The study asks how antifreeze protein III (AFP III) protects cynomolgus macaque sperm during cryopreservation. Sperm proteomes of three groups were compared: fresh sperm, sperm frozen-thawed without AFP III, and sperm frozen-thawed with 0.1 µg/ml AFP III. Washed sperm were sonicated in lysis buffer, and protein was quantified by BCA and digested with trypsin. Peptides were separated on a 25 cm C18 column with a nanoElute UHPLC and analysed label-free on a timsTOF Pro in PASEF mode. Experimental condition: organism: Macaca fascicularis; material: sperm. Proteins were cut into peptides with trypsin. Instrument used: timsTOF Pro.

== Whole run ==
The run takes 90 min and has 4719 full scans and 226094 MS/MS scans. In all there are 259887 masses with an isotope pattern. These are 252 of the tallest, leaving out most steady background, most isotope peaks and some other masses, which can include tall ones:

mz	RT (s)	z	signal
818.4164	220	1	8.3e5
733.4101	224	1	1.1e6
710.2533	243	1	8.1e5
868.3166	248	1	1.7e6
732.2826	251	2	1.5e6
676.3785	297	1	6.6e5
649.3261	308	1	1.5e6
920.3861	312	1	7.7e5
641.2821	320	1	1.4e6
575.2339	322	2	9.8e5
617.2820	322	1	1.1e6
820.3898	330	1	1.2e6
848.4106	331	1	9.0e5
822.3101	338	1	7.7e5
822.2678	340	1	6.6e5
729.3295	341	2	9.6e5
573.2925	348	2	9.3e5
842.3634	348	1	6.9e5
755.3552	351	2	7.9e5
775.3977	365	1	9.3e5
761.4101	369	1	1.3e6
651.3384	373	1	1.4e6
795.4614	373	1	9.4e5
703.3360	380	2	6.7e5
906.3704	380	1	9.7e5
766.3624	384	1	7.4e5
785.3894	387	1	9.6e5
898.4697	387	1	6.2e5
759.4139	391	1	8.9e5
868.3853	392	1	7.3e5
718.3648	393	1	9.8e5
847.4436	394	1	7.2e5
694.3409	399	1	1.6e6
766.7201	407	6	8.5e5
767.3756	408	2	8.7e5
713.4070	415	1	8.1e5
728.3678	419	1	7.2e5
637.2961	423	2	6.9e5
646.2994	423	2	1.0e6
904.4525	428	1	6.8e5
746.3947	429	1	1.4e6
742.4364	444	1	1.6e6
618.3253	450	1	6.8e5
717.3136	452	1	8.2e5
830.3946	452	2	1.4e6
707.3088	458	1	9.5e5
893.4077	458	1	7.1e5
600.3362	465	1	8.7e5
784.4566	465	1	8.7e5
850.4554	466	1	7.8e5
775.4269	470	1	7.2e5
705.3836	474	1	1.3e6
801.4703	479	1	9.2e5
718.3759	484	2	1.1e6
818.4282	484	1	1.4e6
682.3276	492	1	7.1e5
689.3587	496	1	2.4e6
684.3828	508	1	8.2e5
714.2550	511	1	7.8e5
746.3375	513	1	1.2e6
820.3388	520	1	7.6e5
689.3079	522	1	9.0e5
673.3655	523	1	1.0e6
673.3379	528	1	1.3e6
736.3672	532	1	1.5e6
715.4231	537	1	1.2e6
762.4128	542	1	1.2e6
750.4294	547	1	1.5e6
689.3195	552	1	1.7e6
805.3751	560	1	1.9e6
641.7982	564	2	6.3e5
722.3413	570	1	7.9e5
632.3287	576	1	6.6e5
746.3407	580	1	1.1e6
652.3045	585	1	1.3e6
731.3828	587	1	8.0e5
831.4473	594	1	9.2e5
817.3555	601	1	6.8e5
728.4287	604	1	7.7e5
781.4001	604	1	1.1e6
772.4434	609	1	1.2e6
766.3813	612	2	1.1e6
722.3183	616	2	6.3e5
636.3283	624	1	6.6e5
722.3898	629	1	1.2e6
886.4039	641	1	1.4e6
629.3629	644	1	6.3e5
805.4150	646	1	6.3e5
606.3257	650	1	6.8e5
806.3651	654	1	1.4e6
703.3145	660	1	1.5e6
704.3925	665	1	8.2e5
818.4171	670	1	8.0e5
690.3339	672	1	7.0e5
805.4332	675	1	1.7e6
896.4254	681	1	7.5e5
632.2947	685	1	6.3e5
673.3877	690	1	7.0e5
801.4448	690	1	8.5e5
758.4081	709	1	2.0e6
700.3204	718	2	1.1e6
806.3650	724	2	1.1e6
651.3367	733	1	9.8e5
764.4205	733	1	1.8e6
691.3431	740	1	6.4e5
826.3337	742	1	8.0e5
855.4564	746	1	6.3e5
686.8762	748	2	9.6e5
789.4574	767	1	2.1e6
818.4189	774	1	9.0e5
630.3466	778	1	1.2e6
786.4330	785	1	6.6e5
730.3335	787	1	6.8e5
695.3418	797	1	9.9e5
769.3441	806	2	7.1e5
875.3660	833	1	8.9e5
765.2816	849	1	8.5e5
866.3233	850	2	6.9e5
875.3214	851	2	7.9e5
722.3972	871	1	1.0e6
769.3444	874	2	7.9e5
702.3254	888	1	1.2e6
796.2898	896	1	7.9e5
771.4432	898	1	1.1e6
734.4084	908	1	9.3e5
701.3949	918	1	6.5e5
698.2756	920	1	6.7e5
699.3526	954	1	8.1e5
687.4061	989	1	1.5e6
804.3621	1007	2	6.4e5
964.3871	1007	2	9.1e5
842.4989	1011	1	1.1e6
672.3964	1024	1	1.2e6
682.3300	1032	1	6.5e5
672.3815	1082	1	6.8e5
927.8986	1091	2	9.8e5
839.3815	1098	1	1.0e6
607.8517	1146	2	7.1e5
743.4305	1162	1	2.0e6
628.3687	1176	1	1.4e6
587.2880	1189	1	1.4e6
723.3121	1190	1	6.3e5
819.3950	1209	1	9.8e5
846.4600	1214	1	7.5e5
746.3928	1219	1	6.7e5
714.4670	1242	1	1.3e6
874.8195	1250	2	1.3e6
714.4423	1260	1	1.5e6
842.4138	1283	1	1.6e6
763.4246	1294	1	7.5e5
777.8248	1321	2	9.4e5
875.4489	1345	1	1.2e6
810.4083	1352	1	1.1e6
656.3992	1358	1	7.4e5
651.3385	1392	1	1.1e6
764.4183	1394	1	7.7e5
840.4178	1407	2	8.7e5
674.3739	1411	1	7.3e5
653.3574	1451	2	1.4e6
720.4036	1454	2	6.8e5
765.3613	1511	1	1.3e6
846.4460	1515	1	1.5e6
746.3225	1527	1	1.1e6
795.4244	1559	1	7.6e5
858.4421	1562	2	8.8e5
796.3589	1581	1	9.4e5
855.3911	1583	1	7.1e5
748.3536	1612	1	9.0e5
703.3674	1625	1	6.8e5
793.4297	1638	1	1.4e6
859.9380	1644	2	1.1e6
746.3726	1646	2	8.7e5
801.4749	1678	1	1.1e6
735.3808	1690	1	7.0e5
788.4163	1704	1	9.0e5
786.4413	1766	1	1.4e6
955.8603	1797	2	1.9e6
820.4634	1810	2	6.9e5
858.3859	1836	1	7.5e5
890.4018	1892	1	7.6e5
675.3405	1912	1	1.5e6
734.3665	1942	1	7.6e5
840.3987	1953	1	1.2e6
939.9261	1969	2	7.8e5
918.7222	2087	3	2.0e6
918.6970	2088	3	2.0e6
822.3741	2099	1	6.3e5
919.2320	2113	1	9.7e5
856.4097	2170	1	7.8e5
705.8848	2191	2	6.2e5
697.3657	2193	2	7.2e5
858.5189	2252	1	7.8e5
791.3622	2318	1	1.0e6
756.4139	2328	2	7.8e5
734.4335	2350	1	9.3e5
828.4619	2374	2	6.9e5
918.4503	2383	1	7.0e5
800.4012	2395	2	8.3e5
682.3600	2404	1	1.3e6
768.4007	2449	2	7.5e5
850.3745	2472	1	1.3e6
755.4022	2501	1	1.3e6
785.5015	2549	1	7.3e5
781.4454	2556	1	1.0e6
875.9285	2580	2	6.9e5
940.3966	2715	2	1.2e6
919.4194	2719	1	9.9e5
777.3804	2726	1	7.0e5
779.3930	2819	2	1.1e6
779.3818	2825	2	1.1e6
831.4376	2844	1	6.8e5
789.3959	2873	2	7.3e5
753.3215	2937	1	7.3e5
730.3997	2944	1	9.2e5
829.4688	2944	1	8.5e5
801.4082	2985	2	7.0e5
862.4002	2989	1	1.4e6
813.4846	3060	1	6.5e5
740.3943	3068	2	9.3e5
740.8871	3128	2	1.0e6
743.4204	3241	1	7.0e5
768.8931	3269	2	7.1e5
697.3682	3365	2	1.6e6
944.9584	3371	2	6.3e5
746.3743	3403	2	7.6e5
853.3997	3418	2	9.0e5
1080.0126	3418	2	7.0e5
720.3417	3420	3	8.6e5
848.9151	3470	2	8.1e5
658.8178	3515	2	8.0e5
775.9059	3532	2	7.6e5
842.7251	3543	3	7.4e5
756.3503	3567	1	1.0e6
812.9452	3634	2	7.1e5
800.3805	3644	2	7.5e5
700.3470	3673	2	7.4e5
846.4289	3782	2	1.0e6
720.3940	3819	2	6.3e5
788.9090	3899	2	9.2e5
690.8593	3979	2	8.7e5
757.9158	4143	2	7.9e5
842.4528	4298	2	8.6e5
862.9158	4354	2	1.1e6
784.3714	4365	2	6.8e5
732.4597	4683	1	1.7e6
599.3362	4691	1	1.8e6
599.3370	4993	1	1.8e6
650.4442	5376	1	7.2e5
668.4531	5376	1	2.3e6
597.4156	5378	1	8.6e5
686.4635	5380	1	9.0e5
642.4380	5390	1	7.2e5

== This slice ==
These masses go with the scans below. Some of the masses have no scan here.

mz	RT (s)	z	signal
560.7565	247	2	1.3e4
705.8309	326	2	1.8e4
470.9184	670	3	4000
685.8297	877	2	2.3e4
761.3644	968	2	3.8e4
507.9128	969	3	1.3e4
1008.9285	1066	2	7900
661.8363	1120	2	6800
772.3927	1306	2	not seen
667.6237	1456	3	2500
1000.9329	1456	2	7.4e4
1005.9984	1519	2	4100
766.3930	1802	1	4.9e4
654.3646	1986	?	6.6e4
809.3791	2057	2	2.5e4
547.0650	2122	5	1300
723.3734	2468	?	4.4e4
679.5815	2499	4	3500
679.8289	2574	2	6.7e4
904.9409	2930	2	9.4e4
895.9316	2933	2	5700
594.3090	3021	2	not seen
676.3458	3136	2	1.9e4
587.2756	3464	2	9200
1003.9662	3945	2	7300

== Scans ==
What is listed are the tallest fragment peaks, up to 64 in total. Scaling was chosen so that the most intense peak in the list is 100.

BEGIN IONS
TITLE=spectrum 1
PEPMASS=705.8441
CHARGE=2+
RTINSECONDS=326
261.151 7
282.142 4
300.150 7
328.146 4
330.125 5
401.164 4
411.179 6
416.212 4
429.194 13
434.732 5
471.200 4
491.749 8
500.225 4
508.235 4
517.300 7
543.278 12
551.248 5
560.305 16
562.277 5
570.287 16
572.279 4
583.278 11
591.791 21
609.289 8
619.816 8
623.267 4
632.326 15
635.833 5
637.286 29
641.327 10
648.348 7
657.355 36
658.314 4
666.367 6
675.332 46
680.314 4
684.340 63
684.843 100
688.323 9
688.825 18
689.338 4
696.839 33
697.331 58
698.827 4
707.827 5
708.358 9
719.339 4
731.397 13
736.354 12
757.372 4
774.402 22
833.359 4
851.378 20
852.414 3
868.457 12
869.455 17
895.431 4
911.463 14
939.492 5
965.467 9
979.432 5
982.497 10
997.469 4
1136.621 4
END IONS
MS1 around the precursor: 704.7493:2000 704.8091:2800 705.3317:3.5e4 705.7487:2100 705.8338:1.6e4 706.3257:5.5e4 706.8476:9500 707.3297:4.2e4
Proposed sequence: EVAEAHVDQK(+43.01)NK
How sure: highly likely
Fragment annotation: 261.15 (y2); 282.14 (b3-18); 300.15 (b3); 411.18 (b4-18); 429.19 (b4); 491.75 (y8^2); 500.23 (b5); 543.28 (y4-17); 560.31 (y4); 583.28 (y10-17^2); 591.79 (y10^2); 609.29 (a6); 632.33 (y11-18^2); 637.29 (b6); 641.33 (y11^2); 658.31 (y5-17); 675.33 (y5); 696.84 (precursor-18^2); 697.33 (precursor-17^2); 708.36 (a7); 736.35 (b7); 757.37 (y6-17); 774.40 (y6); 833.36 (b8-18); 851.38 (b8); 911.46 (y7); 965.47 (y8-17); 979.43 (b9); 982.50 (y8)

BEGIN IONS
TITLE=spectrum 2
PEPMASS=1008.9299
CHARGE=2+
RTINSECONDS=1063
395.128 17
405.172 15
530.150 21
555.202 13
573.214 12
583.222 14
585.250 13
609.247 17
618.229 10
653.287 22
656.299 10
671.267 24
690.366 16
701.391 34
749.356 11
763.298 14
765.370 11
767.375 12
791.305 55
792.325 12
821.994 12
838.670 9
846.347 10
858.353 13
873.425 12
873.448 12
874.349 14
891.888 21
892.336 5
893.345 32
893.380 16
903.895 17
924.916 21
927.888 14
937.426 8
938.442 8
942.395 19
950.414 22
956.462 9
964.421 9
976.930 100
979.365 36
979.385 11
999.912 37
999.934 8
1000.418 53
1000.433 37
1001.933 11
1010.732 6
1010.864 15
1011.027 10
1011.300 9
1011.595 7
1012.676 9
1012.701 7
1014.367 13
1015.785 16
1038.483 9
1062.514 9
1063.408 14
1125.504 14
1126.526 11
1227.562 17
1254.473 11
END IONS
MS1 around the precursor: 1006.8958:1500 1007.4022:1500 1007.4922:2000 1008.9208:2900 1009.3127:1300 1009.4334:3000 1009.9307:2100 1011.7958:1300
Proposed sequence: FSC(+57.02)TSAHTSTGDGTAM(+15.99)ITR
How sure: more likely than not
Fragment annotation: 395.13 (b3); 583.22 (b5); 690.37 (y6-18); 701.39 (y7-64); 765.37 (y7); 791.31 (b7); 874.35 (b8-18); 891.89 (y17^2); 892.34 (b8); 937.43 (y9); 976.93 (precursor-64^2); 979.39 (b9); 999.93 (precursor-18^2); 1000.43 (precursor-17^2); 1038.48 (y10); 1125.50 (y11)

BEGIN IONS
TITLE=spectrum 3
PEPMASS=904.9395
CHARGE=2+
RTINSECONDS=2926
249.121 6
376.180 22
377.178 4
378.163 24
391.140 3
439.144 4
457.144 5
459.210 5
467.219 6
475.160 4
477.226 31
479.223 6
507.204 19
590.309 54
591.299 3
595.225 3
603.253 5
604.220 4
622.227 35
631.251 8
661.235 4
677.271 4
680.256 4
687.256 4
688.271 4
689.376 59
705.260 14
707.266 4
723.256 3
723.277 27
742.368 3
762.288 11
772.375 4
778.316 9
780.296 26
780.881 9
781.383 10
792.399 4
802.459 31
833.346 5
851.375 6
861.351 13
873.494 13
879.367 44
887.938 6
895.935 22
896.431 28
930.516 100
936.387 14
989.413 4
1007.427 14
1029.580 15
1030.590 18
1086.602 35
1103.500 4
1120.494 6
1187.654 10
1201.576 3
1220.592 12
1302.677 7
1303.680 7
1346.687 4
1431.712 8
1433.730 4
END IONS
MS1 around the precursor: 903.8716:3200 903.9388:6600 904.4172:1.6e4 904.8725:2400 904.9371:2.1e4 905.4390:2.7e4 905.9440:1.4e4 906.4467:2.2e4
Proposed sequence: TFEEDTGVGAIVLTGGDK
How sure: almost certain
Fragment annotation: 249.12 (b2); 376.18 (y4); 378.16 (b3); 459.21 (y5-18); 475.16 (int(EEDT)); 477.23 (y5); 507.20 (b4); 590.31 (y6); 604.22 (b5-18); 622.23 (b5); 689.38 (y7); 705.26 (b6-18); 723.28 (b6); 762.29 (b7-18); 772.38 (y16-17^2); 780.30 (b7); 780.88 (y16^2); 781.38 (y16^2 13C); 802.46 (y8); 851.38 (a8); 861.35 (b8-18); 873.49 (y9); 879.37 (b8); 895.94 (precursor-18^2); 896.43 (precursor-17^2); 930.52 (y10); 936.39 (b9); 989.41 (b10-18); 1007.43 (b10); 1029.58 (y11); 1030.59 (y11 13C); 1086.60 (y12); 1120.49 (b11); 1187.65 (y13); 1201.58 (b12-18); 1302.68 (y14); 1303.68 (y14 13C); 1431.71 (y15)

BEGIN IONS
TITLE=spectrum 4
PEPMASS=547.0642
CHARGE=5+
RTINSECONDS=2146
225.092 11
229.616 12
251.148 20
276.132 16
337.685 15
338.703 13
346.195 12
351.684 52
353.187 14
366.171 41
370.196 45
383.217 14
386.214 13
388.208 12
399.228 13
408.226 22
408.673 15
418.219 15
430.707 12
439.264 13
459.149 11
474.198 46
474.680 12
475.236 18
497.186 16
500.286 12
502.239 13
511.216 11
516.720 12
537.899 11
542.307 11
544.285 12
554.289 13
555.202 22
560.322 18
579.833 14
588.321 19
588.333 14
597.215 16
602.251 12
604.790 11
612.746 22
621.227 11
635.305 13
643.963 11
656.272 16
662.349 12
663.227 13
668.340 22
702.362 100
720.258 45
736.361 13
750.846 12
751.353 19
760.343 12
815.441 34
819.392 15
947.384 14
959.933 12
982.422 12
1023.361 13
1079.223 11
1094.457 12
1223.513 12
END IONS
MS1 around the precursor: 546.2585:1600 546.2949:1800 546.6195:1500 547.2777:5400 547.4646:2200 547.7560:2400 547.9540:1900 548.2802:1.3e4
Proposed sequence: HLHSLNLLSSEGGSHEHDINFLM(+15.99)K
How sure: highly likely
Fragment annotation: 251.15 (b2); 351.68 (b6^2); 370.20 (b3-18); 388.21 (b3); 408.23 (b7^2); 475.24 (b4); 554.29 (y4); 560.32 (a5); 588.32 (b5); 668.34 (y5); 702.36 (b6); 750.85 (y13^2); 751.35 (y13^2 13C); 815.44 (b7)

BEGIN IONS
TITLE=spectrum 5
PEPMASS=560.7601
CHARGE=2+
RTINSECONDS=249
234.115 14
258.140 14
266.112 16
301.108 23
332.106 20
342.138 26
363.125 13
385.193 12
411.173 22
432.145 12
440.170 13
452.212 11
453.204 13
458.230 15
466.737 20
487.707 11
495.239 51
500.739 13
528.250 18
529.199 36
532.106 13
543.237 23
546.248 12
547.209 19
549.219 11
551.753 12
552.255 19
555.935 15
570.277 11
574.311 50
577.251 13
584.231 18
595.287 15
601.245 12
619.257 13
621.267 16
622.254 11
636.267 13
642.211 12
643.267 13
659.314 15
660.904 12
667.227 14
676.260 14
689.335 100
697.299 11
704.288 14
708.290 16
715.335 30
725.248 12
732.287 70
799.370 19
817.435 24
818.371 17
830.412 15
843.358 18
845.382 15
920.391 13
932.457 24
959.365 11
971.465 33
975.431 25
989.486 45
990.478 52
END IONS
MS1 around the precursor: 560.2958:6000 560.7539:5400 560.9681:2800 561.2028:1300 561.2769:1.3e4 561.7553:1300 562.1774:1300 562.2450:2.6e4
Proposed sequence: MGDKDGQLEK
How sure: almost certain
Fragment annotation: 258.14 (y2-18); 301.11 (int(DGQ)); 466.74 (y8^2); 487.71 (b9^2); 495.24 (y9^2); 529.20 (b5-18); 547.21 (b5); 551.75 (precursor-18^2); 552.26 (precursor-17^2); 574.31 (y5); 689.34 (y6); 704.29 (a7); 732.29 (b7); 817.44 (y7); 845.38 (b8); 932.46 (y8); 971.47 (y9-18); 989.49 (y9)

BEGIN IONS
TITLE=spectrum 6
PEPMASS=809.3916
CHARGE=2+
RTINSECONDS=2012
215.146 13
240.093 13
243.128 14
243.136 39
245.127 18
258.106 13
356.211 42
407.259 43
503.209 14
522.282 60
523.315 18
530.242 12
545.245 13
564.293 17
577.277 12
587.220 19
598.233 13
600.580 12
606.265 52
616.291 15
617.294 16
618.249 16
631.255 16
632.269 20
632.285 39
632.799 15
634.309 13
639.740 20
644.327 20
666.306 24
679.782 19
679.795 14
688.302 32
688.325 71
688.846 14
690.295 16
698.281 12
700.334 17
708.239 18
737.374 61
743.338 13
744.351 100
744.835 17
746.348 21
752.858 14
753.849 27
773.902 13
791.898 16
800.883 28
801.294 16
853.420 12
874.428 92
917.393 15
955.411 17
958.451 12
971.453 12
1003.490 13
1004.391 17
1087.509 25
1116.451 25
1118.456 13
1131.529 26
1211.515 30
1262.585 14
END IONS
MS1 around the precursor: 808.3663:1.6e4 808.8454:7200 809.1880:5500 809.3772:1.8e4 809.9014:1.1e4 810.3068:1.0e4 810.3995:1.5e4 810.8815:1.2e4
Proposed sequence: LELMEQHSQDFIK
How sure: almost certain
Fragment annotation: 240.09 (int(EQ-18)); 243.13 (int(EL)); 243.14 (b2); 245.13 (int(LM)); 258.11 (int(EQ)); 356.21 (b3); 407.26 (y3); 503.21 (int(ELME)); 522.28 (y4); 606.27 (b10^2); 616.29 (b5); 679.80 (b11^2); 688.33 (y11^2); 737.37 (y6); 744.35 (b6); 752.86 (y12^2); 800.88 (precursor-17^2); 874.43 (y7); 1131.53 (y9); 1211.52 (b10); 1262.59 (y10)

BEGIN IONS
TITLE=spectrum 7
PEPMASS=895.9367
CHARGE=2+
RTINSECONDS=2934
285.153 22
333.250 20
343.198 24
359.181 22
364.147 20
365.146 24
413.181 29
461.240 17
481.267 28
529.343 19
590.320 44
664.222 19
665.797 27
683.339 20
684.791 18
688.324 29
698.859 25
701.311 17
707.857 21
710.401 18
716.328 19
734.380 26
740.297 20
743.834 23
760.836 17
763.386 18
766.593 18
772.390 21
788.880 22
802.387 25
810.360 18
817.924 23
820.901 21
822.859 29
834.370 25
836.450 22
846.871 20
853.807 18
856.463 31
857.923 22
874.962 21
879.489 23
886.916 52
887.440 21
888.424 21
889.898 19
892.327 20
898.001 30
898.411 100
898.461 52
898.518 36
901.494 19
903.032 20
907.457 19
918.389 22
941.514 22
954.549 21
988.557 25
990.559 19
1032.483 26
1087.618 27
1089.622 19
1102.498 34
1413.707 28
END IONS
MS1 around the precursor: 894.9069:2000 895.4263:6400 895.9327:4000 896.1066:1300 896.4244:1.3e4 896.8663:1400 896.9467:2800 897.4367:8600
Proposed sequence: unassigned

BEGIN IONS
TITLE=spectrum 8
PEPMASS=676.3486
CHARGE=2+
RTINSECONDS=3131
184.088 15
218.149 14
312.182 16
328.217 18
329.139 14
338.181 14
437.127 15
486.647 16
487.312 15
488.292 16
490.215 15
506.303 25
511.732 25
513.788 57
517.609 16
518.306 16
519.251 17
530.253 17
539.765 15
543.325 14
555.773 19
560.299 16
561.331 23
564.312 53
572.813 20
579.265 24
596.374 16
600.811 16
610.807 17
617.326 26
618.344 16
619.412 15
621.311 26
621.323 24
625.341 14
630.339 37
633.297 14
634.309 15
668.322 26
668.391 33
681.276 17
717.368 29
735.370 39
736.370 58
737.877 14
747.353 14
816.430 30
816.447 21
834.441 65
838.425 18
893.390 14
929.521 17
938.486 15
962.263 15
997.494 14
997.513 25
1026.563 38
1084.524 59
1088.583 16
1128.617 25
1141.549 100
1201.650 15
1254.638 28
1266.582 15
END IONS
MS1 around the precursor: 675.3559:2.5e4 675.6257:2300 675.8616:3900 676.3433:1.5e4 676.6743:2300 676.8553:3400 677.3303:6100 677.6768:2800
Proposed sequence: PLGSYVNDFLAR
How sure: almost certain
Fragment annotation: 329.14 (int(VND)); 488.29 (y4-18); 506.30 (y4); 617.33 (b6); 621.32 (y5); 717.37 (y6-18); 735.37 (y6); 816.43 (y7-18); 834.44 (y7); 997.51 (y8); 1084.52 (y9); 1141.55 (y10); 1254.64 (y11)

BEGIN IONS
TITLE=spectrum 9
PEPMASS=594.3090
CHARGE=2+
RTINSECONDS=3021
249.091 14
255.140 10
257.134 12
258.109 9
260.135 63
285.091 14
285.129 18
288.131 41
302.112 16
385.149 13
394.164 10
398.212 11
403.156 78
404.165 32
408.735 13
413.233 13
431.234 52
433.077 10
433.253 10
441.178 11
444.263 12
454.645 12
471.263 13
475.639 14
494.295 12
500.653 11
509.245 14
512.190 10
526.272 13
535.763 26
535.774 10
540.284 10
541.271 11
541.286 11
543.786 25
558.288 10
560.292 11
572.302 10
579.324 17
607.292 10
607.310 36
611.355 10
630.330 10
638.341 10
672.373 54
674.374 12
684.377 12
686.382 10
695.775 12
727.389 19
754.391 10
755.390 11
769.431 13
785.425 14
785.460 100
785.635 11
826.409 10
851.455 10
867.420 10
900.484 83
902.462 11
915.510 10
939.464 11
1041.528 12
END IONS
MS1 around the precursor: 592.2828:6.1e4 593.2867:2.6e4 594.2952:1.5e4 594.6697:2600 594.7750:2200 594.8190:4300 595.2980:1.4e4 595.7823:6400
Proposed sequence: TWDLLQHFK
How sure: almost certain
Fragment annotation: 260.14 (a2); 285.13 (int(HF)); 288.13 (b2); 302.11 (int(WD)); 385.15 (b3-18); 403.16 (b3); 431.23 (y3); 526.27 (int(LQHF)); 541.29 (y4-18); 543.79 (y8^2); 672.37 (y5); 785.46 (y6); 900.48 (y7)

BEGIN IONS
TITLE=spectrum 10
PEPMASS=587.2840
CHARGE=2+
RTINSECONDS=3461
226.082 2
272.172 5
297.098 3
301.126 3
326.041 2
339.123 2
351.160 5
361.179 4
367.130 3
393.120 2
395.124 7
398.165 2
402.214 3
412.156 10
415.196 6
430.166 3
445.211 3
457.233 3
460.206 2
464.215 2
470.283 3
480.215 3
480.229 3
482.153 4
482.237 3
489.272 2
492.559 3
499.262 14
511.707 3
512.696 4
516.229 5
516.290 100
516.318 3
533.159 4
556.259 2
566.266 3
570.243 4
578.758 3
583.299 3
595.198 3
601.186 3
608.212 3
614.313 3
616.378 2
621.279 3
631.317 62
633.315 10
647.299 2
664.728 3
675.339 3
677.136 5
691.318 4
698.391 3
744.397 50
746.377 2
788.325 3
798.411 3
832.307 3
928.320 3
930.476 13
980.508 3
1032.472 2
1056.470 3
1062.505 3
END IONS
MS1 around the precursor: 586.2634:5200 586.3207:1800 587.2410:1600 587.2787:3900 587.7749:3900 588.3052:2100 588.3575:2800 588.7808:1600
Proposed sequence: ENWIDPLMR
How sure: about even
Competing matches: ENWLDPLMR (about even)
These differ only by I and L, which have the same mass.
Fragment annotation under the best match: 226.08 (b2-18); 301.13 (int(NW)); 402.21 (y3-17); 412.16 (b3-18); 415.20 (int(WID)); 430.17 (b3); 457.23 (y7-17^2); 499.26 (y4-17); 516.29 (y4); 631.32 (y5); 744.40 (y6); 930.48 (y7)

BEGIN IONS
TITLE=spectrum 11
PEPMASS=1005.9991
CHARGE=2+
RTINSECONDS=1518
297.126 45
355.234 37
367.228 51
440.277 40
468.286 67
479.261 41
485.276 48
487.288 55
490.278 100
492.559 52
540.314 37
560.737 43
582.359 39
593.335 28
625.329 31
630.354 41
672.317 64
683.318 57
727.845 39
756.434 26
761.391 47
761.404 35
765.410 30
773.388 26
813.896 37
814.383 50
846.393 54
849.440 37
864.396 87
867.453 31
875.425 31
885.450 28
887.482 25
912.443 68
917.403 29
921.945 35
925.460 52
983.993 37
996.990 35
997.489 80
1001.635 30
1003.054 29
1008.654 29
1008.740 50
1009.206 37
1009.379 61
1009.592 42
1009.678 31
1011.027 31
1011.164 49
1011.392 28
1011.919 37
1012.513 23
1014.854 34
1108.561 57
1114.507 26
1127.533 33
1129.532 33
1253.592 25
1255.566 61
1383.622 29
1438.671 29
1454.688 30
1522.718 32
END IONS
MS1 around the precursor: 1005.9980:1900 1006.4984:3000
Proposed sequence: GILTTAAQEGGHNDGVETIK
How sure: about even
Fragment annotation: 367.23 (b4-18); 468.29 (b5-18); 490.28 (y4); 683.32 (b14^2); 727.85 (y14^2); 756.43 (b8); 761.40 (y7); 813.90 (y16^2); 864.40 (y17^2); 867.45 (b9-18); 912.44 (y18-17^2); 925.46 (b10-17); 996.99 (precursor-18^2); 997.49 (precursor-17^2); 1012.51 (y9); 1383.62 (y13); 1454.69 (y14)

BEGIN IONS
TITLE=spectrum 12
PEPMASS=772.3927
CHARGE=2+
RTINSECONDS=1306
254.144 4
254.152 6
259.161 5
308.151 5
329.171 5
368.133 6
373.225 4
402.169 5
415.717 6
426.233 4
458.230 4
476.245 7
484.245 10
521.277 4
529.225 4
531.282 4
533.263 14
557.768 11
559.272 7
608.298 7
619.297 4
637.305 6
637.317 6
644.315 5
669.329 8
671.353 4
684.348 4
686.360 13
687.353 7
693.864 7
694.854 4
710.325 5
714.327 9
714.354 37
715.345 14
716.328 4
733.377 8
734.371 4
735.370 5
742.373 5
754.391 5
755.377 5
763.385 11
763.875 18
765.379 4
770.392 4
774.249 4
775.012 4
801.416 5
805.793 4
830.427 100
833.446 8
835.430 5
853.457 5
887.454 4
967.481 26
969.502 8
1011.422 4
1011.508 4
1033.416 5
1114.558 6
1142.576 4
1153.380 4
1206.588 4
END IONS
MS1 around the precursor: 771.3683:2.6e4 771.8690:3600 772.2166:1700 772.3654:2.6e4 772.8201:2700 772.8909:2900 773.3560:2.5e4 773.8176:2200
Proposed sequence: GTLGTFHPSIQTER
How sure: highly likely
Fragment annotation: 254.15 (b3-18); 415.72 (y7^2); 426.23 (int(PSIQ)); 484.25 (y8^2); 533.26 (y4); 557.77 (y9^2); 559.27 (b6-18); 608.30 (y10^2); 684.35 (y12-18^2); 714.35 (b7); 733.38 (y6); 735.37 (y13-17^2); 763.39 (precursor-18^2); 763.88 (precursor-17^2); 830.43 (y7); 967.48 (y8); 1011.51 (b10); 1114.56 (y9)

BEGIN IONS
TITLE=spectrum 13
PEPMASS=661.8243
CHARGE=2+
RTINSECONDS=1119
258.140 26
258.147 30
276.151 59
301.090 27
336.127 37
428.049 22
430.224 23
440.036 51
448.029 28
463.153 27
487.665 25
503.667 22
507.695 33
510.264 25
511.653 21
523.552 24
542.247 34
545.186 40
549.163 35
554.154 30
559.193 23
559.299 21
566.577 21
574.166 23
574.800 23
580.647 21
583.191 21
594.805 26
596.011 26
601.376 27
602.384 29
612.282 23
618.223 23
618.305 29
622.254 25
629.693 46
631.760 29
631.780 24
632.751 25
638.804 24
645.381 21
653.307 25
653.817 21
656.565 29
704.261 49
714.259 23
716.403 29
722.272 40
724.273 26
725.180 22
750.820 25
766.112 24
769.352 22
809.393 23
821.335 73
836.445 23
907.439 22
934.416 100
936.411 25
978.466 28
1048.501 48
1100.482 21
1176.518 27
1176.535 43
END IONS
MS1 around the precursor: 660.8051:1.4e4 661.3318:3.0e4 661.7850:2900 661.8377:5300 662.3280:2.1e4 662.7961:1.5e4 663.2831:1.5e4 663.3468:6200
Proposed sequence: HT(-18.01)DAAEDVLLEK
How sure: about even
Competing matches: HTD(-18.01)AAEDVLLEK (less likely); HTDAAE(-18.01)DVLLEK (less likely)
The doubt is over which residue is modified.
Fragment annotation under the best match: 258.15 (y2-18); 276.15 (y2); 336.13 (b3); 601.38 (y5); 653.31 (precursor-17^2); 704.26 (b7-18); 716.40 (y6); 722.27 (b7); 821.34 (b8); 934.42 (b9); 1176.54 (b11)

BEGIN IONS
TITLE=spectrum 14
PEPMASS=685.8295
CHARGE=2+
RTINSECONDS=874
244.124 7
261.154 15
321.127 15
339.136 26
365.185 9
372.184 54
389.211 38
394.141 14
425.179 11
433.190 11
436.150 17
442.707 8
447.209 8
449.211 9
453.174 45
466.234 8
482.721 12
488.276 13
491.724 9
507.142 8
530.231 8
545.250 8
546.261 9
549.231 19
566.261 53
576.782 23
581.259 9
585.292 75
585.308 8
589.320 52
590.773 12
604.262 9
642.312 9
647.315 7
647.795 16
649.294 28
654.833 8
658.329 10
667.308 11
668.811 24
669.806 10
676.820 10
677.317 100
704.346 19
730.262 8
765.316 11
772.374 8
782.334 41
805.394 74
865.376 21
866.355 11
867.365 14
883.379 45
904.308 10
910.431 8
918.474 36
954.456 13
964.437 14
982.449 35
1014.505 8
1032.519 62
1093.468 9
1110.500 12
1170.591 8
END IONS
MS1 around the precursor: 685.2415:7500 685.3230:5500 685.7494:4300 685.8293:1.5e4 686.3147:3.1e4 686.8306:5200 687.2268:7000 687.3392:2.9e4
Proposed sequence: SNHNLTDTVQNK
How sure: almost certain
Fragment annotation: 244.12 (y2-17); 261.15 (y2); 321.13 (b3-18); 339.14 (b3); 365.19 (int(HNL)); 372.18 (y3-17); 389.21 (y3); 433.19 (b8-18^2); 436.15 (b4-17); 453.17 (b4); 466.23 (int(HNLT)); 482.72 (b9-18^2); 488.28 (y4); 491.72 (b9^2); 549.23 (b5-17); 566.26 (b5); 576.78 (y10-17^2); 585.29 (y10^2); 589.32 (y5); 604.26 (b11-17^2); 642.31 (y11^2); 649.29 (b6-18); 667.31 (b6); 676.82 (precursor-18^2); 677.32 (precursor-17^2); 704.35 (y6); 765.32 (b7-17); 782.33 (b7); 805.39 (y7); 865.38 (b8-18); 866.36 (b8-17); 883.38 (b8); 918.47 (y8); 954.46 (a9); 964.44 (b9-18); 982.45 (b9); 1014.51 (y9-18); 1032.52 (y9); 1093.47 (b10-17); 1110.50 (b10)

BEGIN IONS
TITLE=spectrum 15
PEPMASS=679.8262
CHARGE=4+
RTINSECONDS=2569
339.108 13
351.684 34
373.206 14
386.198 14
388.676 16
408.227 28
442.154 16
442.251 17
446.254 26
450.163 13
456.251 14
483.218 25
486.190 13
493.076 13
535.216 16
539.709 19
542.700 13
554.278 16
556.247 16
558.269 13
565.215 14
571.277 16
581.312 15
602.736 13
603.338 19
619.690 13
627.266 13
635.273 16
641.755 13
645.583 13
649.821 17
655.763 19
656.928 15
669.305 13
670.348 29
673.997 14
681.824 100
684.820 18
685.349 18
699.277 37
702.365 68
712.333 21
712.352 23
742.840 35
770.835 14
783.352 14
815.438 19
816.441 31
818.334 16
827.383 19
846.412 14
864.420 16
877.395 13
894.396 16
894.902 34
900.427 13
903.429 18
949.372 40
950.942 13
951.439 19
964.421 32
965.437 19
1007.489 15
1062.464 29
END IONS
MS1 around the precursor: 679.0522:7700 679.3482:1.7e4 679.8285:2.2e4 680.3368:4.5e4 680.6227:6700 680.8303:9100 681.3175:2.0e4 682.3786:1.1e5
Proposed sequence: none found

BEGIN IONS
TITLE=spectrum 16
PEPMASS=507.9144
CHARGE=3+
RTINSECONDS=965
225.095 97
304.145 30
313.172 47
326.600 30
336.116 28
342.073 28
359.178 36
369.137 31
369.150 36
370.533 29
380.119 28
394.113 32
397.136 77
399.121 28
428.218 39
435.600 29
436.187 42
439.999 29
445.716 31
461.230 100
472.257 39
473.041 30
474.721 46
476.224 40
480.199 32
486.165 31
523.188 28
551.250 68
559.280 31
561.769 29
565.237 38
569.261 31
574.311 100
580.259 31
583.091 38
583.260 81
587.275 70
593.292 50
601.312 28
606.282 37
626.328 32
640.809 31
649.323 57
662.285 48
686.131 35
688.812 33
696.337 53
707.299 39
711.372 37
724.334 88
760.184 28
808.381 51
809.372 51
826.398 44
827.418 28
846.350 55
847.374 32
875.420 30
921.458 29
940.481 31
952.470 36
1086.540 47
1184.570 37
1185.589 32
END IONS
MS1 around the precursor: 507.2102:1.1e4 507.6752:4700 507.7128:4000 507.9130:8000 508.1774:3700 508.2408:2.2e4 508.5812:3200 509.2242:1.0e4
Proposed sequence: SHPNFLDHINAEK
How sure: almost certain
Fragment annotation: 225.10 (b2); 436.19 (b4); 461.23 (y4); 474.72 (b8^2); 565.24 (b5-18); 574.31 (y5); 583.26 (b5); 587.28 (int(PNFLD)); 640.81 (y11-17^2); 649.32 (y11^2); 696.34 (b6); 711.37 (y6); 724.33 (int(PNFLDH)); 808.38 (y7-18); 809.37 (y7-17); 826.40 (y7); 921.46 (y8-18); 1086.54 (y9)

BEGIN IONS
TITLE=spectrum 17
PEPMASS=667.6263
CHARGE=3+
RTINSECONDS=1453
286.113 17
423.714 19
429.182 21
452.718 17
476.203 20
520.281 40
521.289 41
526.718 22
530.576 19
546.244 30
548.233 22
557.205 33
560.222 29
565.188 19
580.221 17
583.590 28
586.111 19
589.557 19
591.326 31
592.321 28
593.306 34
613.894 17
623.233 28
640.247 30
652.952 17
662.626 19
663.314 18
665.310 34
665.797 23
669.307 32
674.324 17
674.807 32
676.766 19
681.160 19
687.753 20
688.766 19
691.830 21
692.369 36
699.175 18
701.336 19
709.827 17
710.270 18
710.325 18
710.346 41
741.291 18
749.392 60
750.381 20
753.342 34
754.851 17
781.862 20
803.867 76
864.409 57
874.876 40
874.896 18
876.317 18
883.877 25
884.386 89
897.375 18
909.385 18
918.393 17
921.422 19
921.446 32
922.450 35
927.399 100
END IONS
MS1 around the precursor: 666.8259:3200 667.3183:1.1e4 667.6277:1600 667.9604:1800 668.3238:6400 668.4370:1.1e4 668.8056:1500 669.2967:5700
Proposed sequence: FSC(+57.02)TSAHTSTGDGTAMITR
How sure: almost certain
Fragment annotation: 423.71 (y8-18^2); 520.28 (y4); 546.24 (y11-18^2); 560.22 (b11-18^2); 591.33 (y5); 665.31 (y13-18^2); 665.80 (y13-17^2); 674.32 (y13^2); 692.37 (y6); 709.83 (y14^2); 710.33 (y14^2 13C); 741.29 (b15^2); 749.39 (y7); 753.34 (y15^2); 803.87 (y16^2); 864.41 (y8); 874.88 (y17-18^2); 883.88 (y17^2); 918.39 (y18-18^2); 921.45 (y9); 922.45 (y9 13C); 927.40 (y18^2)

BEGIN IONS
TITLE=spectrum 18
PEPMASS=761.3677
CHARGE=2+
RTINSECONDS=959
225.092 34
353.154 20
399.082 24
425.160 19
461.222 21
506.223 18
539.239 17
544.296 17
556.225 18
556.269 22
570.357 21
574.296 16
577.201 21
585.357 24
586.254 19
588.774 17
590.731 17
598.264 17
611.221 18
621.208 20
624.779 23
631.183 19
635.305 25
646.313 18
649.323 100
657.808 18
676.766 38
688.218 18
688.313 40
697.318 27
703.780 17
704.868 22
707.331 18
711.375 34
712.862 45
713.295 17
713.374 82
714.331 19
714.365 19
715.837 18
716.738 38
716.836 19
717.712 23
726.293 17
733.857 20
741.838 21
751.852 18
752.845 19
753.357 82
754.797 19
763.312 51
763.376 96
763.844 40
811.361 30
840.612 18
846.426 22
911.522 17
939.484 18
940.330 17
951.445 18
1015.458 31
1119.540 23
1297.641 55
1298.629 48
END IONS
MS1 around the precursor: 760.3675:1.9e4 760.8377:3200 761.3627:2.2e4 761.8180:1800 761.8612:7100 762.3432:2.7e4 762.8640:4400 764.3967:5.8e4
Same neutral mass as scan 16, in a different charge state and at about the same time. Recurring here: that scan's b2, y4, y6 and y11^2.
Proposed sequence: SHPNFLDHINAEK
How sure: highly likely
Fragment annotation: 225.09 (b2); 461.22 (y4); 649.32 (y11^2); 688.31 (b12^2); 711.38 (y6); 752.85 (precursor-17^2); 811.36 (b7); 939.48 (y8); 1297.64 (y11)

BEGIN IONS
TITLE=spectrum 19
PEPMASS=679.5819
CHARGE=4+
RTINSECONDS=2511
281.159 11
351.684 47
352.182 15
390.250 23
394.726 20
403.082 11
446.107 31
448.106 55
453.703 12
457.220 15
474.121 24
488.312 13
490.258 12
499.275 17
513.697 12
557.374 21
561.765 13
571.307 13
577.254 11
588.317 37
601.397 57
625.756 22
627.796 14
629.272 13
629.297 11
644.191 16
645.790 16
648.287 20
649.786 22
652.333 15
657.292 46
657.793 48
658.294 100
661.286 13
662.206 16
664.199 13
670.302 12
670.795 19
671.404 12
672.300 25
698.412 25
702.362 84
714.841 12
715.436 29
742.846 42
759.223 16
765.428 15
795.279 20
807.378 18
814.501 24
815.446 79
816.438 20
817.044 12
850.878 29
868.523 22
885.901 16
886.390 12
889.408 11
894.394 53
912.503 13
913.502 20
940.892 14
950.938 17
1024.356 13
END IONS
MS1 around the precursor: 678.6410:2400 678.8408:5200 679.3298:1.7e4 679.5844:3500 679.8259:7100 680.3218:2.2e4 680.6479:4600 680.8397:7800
Compared with scan 4, the neutral mass is about 15.99 Da lighter. Shared peaks include that scan's b5, b6, b6^2 and b7. Shifted by that mass, divided by the ion's charge: that scan's y13^2 to 742.85.
Proposed sequence: HLHSLNLLSSEGGSHEHDINFLMK
How sure: highly likely
Fragment annotation: 351.68 (b6^2); 499.28 (b9-18^2); 588.32 (b5); 702.36 (b6); 742.85 (y13^2); 765.43 (y6); 815.45 (b7); 850.88 (y15^2); 894.39 (y16^2); 950.94 (y17^2)

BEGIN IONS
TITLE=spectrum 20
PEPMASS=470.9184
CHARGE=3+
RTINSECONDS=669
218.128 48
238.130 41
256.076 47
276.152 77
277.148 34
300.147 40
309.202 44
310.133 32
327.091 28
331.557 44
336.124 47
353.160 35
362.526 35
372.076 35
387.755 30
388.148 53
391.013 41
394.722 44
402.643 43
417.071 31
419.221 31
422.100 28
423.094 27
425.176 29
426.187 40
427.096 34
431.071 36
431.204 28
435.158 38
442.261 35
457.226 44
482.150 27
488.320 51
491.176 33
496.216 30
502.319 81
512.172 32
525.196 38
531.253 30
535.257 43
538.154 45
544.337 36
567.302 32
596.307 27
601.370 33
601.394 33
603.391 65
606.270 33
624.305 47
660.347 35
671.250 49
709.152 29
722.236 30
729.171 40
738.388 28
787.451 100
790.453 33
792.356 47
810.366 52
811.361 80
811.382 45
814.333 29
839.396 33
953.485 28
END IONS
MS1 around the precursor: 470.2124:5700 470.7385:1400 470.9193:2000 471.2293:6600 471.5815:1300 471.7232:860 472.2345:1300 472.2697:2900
Proposed sequence: KHTDAAADVLLEK
How sure: about even
Fragment annotation: 276.15 (y2); 502.32 (y4); 535.26 (b5-18); 596.31 (a6); 601.39 (y5); 624.31 (b6); 787.45 (y7); 792.36 (b8-18); 810.37 (b8)

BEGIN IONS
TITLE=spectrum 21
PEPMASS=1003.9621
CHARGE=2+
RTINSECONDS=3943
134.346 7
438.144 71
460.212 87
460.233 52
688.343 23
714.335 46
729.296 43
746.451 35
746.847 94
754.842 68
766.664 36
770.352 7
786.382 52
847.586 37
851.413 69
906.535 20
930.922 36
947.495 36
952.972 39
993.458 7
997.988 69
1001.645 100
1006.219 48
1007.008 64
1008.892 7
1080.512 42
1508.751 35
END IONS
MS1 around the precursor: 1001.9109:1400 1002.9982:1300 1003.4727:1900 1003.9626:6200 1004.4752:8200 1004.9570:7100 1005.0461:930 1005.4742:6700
Proposed sequence: FPSQGTIFDYYIDPDTK
How sure: highly likely
Fragment annotation: 460.21 (b4); 460.23 (y4); 688.34 (y6); 714.34 (b7-17); 851.41 (y7); 993.46 (b9)

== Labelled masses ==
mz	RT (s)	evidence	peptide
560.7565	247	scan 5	MGDKDGQLEK
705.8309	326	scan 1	EVAEAHVDQK(+43.01)NK
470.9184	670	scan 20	KHTDAAADVLLEK (only a guess)
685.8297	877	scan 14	SNHNLTDTVQNK
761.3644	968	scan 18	SHPNFLDHINAEK
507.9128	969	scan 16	SHPNFLDHINAEK
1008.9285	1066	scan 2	FSC(+57.02)TSAHTSTGDGTAM(+15.99)ITR (uncertain)
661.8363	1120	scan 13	HT(-18.01)DAAEDVLLEK (site uncertain)
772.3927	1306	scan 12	GTLGTFHPSIQTER
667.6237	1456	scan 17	FSC(+57.02)TSAHTSTGDGTAMITR
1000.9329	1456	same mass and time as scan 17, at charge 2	FSC(+57.02)TSAHTSTGDGTAMITR
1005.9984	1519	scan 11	GILTTAAQEGGHNDGVETIK (uncertain)
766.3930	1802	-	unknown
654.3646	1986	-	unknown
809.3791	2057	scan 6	LELMEQHSQDFIK
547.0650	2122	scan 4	HLHSLNLLSSEGGSHEHDINFLM(+15.99)K
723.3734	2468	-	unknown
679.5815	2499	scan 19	HLHSLNLLSSEGGSHEHDINFLMK
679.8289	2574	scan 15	unknown
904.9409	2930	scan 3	TFEEDTGVGAIVLTGGDK
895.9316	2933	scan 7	unknown
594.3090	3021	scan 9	TWDLLQHFK
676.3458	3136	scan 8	PLGSYVNDFLAR
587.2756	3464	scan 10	ENWIDPLMR (I or L uncertain)
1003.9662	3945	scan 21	FPSQGTIFDYYIDPDTK